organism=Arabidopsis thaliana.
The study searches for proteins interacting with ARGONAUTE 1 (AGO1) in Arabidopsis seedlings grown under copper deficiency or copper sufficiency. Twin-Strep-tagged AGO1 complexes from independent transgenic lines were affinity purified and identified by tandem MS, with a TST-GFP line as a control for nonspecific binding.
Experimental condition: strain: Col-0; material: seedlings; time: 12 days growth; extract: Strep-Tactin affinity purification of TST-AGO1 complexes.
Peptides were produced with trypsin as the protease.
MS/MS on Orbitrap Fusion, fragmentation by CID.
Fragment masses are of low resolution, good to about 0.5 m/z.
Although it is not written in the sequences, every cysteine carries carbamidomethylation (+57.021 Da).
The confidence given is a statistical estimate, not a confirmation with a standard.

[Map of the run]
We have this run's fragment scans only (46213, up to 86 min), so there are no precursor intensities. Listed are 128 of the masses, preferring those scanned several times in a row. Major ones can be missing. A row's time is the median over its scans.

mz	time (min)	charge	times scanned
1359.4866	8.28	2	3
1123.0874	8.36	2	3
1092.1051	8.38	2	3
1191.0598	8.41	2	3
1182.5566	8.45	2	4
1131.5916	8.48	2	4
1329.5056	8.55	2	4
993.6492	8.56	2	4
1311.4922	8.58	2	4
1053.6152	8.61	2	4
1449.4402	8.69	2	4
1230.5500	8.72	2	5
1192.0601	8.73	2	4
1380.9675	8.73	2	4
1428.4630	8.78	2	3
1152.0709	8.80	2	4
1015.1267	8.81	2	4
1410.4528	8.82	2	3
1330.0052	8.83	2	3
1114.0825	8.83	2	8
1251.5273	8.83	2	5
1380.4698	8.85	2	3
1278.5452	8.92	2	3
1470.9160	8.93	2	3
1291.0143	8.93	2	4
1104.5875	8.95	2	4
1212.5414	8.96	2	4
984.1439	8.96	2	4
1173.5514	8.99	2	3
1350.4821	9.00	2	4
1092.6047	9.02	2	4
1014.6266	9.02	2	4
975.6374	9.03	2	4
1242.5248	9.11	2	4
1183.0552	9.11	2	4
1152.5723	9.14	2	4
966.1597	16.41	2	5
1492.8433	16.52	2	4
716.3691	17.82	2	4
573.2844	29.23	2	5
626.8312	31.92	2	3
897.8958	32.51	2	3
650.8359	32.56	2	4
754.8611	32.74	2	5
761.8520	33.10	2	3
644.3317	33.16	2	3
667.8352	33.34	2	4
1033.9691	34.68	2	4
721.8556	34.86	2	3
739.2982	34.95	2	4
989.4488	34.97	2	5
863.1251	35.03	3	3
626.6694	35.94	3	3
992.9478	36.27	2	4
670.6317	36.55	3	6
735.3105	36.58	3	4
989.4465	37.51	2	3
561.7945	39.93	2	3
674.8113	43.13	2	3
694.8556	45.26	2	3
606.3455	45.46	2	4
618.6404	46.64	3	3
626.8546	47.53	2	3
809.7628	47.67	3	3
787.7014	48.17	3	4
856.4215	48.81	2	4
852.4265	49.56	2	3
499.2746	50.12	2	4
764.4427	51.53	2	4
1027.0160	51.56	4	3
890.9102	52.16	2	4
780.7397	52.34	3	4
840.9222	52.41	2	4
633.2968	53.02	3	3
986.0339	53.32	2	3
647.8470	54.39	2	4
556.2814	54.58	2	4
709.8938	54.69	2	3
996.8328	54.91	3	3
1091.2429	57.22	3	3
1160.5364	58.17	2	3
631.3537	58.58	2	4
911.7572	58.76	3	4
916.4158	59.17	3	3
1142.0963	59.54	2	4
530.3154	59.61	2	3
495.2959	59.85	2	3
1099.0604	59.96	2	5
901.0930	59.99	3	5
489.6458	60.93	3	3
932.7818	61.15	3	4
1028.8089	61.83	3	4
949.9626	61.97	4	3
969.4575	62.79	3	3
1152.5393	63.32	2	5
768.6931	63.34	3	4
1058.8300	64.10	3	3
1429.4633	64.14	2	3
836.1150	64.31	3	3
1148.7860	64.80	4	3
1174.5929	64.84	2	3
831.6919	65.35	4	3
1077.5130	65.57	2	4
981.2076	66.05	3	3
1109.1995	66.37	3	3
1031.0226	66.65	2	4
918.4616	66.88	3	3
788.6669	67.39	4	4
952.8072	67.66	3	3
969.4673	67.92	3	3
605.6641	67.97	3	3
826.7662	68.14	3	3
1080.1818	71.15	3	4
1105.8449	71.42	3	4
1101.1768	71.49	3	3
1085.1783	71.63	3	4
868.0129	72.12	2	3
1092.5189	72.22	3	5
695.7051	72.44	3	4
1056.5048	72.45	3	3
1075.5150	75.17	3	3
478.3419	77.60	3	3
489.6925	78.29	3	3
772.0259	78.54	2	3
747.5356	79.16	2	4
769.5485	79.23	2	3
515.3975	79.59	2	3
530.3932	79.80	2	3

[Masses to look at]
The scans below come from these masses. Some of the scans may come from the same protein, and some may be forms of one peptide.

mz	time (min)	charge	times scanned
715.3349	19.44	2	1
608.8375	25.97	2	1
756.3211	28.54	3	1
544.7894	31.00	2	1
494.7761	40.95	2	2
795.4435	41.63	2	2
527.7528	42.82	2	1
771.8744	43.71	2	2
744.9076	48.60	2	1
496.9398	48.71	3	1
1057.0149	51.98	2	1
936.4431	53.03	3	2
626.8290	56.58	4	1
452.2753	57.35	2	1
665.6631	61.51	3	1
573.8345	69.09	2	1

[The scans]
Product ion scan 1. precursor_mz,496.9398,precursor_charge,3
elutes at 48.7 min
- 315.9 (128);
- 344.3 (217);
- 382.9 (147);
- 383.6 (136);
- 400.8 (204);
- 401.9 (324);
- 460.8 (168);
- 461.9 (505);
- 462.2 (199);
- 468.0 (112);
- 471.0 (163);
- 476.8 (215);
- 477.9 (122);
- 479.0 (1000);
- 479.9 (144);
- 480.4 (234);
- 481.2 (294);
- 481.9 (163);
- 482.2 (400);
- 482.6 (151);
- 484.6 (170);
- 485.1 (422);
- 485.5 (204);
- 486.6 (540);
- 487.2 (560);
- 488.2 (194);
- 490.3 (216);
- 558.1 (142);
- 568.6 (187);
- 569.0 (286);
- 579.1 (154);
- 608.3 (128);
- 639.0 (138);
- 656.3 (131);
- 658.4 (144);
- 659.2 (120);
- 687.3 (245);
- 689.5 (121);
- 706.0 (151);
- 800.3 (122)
Best hit: SSTVNSLIGEQVVR, probable
Source protein: Translocase of chloroplast 33, chloroplastic (TOC33, O23680)
Ions assigned: 315.9: y(5)++; 687.3: y(6); 800.3: y(7); 400.8: y(7)++; 558.1: y(10)++; 689.5: b(7); 401.9: b(8)++; 608.3: b(12)++

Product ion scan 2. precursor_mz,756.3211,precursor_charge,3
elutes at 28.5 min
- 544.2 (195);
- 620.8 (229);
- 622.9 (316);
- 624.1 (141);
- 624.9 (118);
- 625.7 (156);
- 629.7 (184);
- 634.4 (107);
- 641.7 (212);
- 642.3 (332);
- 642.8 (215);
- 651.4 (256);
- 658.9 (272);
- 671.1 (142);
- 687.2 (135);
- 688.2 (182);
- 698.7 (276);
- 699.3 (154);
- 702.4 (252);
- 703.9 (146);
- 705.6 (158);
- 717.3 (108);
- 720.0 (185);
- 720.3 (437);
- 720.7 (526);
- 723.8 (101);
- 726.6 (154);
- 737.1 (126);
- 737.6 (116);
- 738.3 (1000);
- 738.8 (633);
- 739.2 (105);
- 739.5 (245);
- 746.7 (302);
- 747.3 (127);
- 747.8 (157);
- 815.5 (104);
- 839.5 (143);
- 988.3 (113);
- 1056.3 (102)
Best hit: YETRPSCDGDSCTPSEHLR, probable
Source protein: Endoplasmic reticulum transmembrane protein (MKP11.4, Q9FFJ0)
Ions assigned: 641.7: y(5); 738.8: y(6); 839.5: y(7); 544.2: y(9)++; 988.3: y(17)++

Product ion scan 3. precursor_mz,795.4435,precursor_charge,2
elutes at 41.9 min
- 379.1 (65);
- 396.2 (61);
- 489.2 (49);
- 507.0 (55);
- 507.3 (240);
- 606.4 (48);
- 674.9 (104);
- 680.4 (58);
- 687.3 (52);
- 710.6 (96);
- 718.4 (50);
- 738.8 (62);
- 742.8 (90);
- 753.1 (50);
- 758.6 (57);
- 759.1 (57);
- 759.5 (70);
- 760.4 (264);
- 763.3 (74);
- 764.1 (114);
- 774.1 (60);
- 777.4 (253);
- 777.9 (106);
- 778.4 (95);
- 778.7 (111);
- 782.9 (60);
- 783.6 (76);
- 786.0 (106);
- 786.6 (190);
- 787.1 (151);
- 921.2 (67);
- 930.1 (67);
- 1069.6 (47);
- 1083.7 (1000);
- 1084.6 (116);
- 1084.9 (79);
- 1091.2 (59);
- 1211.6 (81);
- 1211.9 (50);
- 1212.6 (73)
Best hit: AVAHQPISIAIEAGGR, probable
Source protein: Cysteine proteinase RD21A (RD21A, P43297)
Ions assigned: 1083.7: y(11); 1211.6: y(12); 606.4: y(12)++; 674.9: y(13)++; 710.6: y(14)++; 760.4: y(15)++; 379.1: b(4); 507.3: b(5)

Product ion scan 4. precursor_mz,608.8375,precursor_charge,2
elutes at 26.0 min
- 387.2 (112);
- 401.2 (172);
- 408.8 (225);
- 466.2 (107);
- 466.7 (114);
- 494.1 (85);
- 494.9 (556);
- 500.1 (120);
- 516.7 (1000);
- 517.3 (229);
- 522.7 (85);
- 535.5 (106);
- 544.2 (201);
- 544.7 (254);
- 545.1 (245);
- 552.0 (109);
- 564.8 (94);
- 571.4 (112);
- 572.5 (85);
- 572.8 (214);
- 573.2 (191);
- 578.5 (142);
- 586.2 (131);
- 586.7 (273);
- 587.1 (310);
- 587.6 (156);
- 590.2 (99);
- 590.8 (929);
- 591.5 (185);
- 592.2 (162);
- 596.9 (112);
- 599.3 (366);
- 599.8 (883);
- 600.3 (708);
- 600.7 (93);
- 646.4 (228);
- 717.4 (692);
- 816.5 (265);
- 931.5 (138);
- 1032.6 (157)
Best hit: AITDVATNQRK, secure
Source protein: Translocase of chloroplast 33, chloroplastic (TOC33, O23680)
Ions assigned: 646.4: y(5); 717.4: y(6); 816.5: y(7); 408.8: y(7)++; 931.5: y(8); 466.2: y(8)++; 1032.6: y(9); 516.7: y(9)++; 401.2: b(4); 500.1: b(5); 571.4: b(6); 599.8: p-H2O++

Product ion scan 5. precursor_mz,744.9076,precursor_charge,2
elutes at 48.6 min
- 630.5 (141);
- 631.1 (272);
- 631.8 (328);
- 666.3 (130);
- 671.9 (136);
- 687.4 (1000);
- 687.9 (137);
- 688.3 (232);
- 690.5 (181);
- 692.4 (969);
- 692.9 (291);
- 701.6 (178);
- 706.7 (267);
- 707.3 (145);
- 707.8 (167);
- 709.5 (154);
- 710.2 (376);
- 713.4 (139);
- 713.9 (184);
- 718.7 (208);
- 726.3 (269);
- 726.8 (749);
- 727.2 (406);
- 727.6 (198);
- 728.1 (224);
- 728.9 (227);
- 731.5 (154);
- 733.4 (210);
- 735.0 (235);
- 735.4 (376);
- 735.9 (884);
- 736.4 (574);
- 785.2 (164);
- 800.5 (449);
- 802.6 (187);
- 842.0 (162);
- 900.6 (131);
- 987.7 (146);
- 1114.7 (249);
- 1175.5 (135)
Best hit: SSTVNSLIGEQVVR, probable
Source protein: Translocase of chloroplast 33, chloroplastic (TOC33, O23680)
Ions assigned: 630.5: y(5); 687.4: y(6); 800.5: y(7); 1114.7: y(10); 701.6: y(13)++; 802.6: b(8); 735.9: p-H2O++

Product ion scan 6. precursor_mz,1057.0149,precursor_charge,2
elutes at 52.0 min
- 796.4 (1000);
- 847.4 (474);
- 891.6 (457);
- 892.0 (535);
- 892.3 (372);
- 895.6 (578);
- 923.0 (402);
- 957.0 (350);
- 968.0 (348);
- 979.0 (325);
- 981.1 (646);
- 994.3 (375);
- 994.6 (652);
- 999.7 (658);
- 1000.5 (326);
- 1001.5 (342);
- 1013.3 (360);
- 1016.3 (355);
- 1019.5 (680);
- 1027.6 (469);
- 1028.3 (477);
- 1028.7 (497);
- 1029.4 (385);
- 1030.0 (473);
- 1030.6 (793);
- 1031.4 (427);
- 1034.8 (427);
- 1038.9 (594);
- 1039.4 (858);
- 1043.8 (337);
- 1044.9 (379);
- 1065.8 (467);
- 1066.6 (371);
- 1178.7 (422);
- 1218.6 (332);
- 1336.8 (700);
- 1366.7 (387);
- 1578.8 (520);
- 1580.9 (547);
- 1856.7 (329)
Best hit: KQEFEDSAIAVVYAENSGR, probable
Source protein: Translocase of chloroplast 33, chloroplastic (TOC33, O23680)
Ions assigned: 796.4: y(7); 895.6: y(8); 994.6: y(9); 1065.8: y(10); 1178.7: y(11); 1336.8: y(13); 1580.9: y(15); 1856.7: y(17); 1218.6: b(11); 847.4: b(7)-NH3; 1066.6: y(10) isotope

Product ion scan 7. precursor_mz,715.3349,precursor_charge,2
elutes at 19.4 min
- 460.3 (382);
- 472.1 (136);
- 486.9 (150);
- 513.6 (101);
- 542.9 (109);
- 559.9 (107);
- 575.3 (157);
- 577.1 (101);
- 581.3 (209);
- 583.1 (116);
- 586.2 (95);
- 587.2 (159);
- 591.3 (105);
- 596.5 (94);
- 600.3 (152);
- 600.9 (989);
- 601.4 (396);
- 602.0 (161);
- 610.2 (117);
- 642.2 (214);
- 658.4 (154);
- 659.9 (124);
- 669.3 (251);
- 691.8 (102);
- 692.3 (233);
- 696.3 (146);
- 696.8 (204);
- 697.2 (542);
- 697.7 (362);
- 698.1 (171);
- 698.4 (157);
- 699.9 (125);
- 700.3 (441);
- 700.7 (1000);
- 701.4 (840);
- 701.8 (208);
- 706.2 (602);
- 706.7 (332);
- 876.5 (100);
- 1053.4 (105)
Best hit: MVDGSYSDDKGKK, probable
Source protein: Translocase of chloroplast 33, chloroplastic (TOC33, O23680)
Ions assigned: 460.3: y(4); 575.3: y(5); 542.9: y(10)++; 600.3: y(11)++; 472.1: b(5)-H2O; 706.2: p-H2O++

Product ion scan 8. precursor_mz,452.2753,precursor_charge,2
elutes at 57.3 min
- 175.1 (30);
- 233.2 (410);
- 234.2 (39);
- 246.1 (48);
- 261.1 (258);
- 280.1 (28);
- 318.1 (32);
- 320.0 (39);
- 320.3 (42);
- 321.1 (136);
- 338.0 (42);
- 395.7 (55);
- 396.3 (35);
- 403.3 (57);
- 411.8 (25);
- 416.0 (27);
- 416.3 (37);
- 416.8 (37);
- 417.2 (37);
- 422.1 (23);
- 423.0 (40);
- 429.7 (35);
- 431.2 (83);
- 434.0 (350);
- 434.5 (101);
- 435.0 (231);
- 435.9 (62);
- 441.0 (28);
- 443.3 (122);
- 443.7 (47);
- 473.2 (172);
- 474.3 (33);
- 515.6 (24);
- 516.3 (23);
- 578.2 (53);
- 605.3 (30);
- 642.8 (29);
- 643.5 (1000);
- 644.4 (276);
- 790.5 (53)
Best hit: LFGINLAR, secure
Source protein: Protein phosphatase 2C 70 (KAPP, P46014)
Ions assigned: 175.1: y(1); 246.1: y(2); 473.2: y(4); 643.5: y(6); 790.5: y(7); 395.7: y(7)++; 261.1: b(2); 318.1: b(3); 431.2: b(4); 233.2: a(2); 403.3: a(4); 443.3: p-H2O++; 474.3: y(4) isotope; 644.4: y(6) isotope

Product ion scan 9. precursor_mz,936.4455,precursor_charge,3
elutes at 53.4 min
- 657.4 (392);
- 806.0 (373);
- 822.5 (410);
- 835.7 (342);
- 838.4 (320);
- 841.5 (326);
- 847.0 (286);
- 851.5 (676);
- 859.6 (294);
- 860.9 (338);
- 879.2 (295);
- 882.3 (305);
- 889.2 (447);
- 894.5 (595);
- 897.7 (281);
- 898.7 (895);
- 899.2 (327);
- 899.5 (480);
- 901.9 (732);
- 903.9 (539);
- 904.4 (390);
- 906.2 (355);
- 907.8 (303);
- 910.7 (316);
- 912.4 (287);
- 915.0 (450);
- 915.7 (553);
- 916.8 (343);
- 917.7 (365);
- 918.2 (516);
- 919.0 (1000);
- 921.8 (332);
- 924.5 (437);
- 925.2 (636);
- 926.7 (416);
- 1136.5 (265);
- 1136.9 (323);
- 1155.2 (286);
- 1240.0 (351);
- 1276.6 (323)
Best hit: unknown

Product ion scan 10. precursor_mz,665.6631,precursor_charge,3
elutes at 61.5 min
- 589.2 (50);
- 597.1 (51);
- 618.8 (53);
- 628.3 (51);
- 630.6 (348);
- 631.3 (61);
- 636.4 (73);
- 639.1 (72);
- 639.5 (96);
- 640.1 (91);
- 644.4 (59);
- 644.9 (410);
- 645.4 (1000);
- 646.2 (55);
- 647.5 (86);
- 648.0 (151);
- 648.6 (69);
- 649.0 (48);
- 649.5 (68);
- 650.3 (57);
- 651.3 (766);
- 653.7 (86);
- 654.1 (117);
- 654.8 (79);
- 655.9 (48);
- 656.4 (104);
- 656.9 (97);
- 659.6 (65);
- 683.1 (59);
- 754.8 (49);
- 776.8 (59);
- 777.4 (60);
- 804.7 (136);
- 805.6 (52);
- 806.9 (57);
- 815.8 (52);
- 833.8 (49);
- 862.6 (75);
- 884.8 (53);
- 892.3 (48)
Best hit: no reliable match

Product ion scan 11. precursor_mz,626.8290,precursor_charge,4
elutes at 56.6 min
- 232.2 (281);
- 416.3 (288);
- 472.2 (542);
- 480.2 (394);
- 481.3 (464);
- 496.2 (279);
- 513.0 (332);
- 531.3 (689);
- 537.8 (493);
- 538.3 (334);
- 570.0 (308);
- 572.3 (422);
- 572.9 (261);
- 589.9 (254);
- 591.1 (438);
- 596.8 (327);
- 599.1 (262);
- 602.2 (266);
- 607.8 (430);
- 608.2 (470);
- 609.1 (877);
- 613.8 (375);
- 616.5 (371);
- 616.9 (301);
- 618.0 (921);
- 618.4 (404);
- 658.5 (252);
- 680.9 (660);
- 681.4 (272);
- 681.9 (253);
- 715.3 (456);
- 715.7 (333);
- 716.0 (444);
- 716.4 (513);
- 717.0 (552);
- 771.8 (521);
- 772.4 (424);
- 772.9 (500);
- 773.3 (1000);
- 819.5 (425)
Best hit: unidentified

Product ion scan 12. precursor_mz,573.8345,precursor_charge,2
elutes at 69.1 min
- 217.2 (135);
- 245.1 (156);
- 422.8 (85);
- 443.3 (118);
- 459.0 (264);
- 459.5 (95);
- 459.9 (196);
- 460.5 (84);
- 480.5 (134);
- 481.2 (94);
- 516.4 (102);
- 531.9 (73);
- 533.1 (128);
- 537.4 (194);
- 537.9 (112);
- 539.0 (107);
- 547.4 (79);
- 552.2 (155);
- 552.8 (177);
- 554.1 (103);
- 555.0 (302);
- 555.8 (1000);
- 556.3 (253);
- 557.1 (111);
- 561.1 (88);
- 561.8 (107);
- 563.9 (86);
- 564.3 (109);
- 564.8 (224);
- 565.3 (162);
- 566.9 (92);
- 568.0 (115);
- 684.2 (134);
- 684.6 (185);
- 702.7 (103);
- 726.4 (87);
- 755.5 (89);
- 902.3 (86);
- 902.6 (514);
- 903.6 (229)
Best hit: MIFAPLDLVK, probable
Source protein: Fungal lipase-type domain-containing protein (C24_LOCUS11906, A0A5S9XB44)
Ions assigned: 684.6: y(6); 755.5: y(7); 902.6: y(8); 245.1: b(2); 217.2: a(2); 564.8: p-H2O++; 903.6: y(8) isotope

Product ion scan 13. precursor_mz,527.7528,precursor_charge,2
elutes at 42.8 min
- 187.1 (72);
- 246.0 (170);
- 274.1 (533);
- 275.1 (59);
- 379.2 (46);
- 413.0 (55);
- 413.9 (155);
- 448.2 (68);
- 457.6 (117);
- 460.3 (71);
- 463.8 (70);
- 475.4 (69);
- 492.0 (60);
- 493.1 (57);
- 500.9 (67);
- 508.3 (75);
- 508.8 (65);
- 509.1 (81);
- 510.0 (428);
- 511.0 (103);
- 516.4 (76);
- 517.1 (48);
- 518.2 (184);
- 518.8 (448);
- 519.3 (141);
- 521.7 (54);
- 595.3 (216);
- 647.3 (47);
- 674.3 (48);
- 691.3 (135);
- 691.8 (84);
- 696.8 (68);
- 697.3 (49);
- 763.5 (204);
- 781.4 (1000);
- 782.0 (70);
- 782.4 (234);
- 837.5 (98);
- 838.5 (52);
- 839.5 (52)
Best hit: SWGESGYLR, uncertain
Source protein: Cysteine proteinase RD21A (RD21A, P43297), if the peptide is right
Ions assigned: 508.3: y(4); 595.3: y(5); 781.4: y(7); 274.1: b(2); 460.3: b(4); 246.0: a(2); 518.8: p-H2O++

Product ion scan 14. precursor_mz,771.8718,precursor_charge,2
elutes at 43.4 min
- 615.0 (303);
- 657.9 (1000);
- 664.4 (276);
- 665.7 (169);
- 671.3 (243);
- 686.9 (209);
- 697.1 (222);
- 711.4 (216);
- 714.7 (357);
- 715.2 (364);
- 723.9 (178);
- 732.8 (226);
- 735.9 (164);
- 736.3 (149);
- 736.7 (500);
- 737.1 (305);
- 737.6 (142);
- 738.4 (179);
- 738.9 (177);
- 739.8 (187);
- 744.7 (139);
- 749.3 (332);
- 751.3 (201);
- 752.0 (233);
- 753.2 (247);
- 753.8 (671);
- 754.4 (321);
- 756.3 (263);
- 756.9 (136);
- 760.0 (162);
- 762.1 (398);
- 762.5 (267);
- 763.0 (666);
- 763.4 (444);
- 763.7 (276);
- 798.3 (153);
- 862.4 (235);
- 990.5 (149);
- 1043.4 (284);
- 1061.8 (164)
Best hit: GLSELMNSGNDIHR, probable
Source protein: RGS1-HXK1-interacting protein 1 (RHIP1, Q84K90)
Ions assigned: 711.4: y(6); 798.3: y(7); 1043.4: y(9); 686.9: y(12)++; 763.0: p-H2O++

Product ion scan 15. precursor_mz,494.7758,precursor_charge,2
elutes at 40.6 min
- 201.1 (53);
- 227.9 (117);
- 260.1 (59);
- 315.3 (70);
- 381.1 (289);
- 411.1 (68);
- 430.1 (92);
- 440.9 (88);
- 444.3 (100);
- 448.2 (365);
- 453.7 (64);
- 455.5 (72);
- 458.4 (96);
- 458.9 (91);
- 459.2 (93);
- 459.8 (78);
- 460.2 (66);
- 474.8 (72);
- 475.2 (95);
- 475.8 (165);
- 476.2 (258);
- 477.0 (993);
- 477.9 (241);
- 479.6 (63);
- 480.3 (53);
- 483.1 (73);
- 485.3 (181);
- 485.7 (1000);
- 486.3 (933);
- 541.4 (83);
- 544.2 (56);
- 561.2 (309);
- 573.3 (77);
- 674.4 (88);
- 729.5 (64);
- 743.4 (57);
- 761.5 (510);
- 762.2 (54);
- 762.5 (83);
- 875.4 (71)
Best hit: INSLLDTGR, secure
Source protein: Probable methyltransferase PMT2 (At1g26850, B9DFI7)
Ions assigned: 448.2: y(4); 561.2: y(5); 674.4: y(6); 761.5: y(7); 381.1: y(7)++; 875.4: y(8); 227.9: b(2); 541.4: b(5); 544.2: y(5)-NH3; 743.4: y(7)-H2O; 411.1: b(4)-NH3; 729.5: a(7); 485.7: p-H2O++

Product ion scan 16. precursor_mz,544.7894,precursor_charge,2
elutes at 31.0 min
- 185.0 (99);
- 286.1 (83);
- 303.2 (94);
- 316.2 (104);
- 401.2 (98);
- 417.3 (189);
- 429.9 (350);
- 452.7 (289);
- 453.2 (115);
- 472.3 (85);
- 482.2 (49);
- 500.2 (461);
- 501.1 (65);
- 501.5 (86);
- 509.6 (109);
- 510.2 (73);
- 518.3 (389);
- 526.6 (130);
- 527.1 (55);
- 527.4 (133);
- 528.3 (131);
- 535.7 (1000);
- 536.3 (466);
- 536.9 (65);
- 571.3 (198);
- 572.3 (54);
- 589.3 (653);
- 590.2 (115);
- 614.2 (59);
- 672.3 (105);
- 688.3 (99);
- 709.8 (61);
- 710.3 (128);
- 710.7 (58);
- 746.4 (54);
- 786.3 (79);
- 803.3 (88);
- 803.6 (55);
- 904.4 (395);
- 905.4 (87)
Against scan 4, this peptide measures about 128.10 Da lighter. The peaks in common include that scan's b(4), b(5) and b(6). Shifted by that mass: scan 4's y(5) to 518.3 (y(4) here), y(6) to 589.3 (y(5) here), y(7) to 688.3 (y(6) here), y(8) to 803.3 (y(7) here), y(9) to 904.4 (y(8) here).
Best hit: AITDVATNQR, secure
Source protein: Translocase of chloroplast 33, chloroplastic (TOC33, O23680)
Ions assigned: 303.2: y(2); 417.3: y(3); 518.3: y(4); 589.3: y(5); 688.3: y(6); 803.3: y(7); 904.4: y(8); 452.7: y(8)++; 509.6: y(9)++; 185.0: b(2); 286.1: b(3); 401.2: b(4); 500.2: b(5); 571.3: b(6); 672.3: b(7); 482.2: b(5)-H2O; 472.3: a(5); 535.7: p-H2O++; 590.2: y(5) isotope; 905.4: y(8) isotope

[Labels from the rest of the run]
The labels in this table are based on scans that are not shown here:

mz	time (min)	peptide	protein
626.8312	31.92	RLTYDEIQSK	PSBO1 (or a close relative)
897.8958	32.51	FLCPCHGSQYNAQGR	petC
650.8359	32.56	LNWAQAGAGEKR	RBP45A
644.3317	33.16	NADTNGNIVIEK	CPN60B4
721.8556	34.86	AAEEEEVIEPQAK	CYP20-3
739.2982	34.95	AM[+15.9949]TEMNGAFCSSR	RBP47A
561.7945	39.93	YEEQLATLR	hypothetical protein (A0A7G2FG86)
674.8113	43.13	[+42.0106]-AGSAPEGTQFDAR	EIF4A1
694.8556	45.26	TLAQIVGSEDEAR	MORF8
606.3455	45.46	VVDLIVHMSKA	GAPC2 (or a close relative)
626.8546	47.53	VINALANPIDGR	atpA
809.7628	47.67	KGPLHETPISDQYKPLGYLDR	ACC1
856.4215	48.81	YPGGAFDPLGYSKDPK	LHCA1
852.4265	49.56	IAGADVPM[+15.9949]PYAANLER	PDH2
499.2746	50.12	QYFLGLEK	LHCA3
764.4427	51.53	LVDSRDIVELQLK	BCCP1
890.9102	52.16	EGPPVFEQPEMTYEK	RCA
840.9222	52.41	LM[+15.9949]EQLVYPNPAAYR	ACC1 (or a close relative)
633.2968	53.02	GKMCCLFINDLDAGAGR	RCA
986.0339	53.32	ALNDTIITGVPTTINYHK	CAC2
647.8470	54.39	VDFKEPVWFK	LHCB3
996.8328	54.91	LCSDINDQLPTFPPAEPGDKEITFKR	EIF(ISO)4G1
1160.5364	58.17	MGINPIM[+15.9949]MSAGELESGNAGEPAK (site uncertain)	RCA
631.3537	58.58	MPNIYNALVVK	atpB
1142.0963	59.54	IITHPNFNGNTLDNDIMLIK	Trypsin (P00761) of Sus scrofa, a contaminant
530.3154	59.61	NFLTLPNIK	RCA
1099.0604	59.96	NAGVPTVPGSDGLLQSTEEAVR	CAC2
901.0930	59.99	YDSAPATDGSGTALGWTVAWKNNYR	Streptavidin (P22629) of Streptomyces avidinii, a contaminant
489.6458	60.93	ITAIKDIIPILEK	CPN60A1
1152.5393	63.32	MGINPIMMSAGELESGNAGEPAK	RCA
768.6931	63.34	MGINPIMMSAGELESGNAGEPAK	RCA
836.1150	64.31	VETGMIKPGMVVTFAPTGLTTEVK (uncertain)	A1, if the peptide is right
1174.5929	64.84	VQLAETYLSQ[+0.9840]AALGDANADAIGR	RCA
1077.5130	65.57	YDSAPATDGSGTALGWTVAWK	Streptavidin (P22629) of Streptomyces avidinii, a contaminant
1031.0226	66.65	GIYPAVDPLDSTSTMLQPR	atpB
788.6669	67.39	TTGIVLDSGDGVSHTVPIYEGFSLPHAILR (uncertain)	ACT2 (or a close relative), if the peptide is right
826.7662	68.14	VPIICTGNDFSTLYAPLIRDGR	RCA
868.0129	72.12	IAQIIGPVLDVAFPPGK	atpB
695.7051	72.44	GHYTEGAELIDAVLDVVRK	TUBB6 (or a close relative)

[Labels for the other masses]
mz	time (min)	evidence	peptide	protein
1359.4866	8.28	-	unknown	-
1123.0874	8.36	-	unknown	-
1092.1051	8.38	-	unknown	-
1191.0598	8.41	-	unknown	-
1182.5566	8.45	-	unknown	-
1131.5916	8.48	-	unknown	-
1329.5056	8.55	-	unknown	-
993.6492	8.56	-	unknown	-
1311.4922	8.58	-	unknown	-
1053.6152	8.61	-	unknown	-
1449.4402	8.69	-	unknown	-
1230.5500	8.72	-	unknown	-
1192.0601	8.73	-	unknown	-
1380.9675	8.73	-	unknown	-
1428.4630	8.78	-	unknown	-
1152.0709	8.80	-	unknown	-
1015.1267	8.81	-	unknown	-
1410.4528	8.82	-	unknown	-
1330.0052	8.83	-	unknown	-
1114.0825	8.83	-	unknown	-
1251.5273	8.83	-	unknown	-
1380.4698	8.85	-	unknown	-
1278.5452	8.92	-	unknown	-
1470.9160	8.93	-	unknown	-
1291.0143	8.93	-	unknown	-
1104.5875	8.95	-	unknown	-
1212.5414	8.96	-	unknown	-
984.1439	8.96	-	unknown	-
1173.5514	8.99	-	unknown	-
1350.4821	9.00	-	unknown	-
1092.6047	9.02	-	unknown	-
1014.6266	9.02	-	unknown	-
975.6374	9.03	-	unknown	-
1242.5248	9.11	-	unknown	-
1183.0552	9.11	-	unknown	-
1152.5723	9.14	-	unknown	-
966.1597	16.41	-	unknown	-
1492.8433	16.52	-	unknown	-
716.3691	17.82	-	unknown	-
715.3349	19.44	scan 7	MVDGSYSDDKGKK	TOC33
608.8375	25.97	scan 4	AITDVATNQRK	TOC33
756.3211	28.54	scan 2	YETRPSCDGDSCTPSEHLR	MKP11.4
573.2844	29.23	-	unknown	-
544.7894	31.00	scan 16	AITDVATNQR	TOC33
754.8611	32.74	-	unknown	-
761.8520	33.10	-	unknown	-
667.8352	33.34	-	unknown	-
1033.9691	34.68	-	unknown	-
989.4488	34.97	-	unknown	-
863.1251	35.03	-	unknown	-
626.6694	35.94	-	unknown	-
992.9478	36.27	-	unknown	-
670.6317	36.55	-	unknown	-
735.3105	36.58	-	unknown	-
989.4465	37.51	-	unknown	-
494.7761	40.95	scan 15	INSLLDTGR	At1g26850
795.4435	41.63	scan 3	AVAHQPISIAIEAGGR	RD21A
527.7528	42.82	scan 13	SWGESGYLR (only a guess)	RD21A, if the peptide is right
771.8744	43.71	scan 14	GLSELMNSGNDIHR	RHIP1
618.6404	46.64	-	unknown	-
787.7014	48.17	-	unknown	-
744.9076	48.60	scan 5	SSTVNSLIGEQVVR	TOC33
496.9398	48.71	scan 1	SSTVNSLIGEQVVR	TOC33
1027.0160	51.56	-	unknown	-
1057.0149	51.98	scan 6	KQEFEDSAIAVVYAENSGR	TOC33
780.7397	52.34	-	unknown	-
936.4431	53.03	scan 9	unknown	-
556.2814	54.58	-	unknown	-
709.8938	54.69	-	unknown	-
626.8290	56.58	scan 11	unknown	-
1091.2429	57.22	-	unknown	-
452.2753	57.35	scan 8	LFGINLAR	KAPP
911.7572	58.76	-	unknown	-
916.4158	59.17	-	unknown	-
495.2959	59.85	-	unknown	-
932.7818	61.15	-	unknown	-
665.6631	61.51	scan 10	unknown	-
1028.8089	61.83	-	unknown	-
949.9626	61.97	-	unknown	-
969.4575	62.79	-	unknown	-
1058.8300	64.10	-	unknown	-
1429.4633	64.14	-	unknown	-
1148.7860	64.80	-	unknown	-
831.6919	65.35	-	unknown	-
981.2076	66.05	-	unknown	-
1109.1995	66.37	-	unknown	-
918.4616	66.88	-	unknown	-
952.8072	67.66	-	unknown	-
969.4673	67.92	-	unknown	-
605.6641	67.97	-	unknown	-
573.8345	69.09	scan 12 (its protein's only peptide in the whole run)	MIFAPLDLVK	Fungal lipase-type domain-containing protein (A0A5S9XB44) (rests on one peptide)
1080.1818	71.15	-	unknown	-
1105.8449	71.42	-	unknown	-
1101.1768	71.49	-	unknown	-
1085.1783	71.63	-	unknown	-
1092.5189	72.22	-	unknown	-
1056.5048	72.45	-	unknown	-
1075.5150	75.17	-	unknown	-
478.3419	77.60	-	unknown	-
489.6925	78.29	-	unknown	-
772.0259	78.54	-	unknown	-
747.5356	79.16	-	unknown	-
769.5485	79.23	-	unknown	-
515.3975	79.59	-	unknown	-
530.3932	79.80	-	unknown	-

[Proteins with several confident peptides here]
- Scans 1, 4, 5, 6, 7 and 16: 5 peptides of Translocase of chloroplast 33, chloroplastic (TOC33, O23680). These scans cover residues 50-63, 194-212, 236-246 and 254-266 of its 297 residues.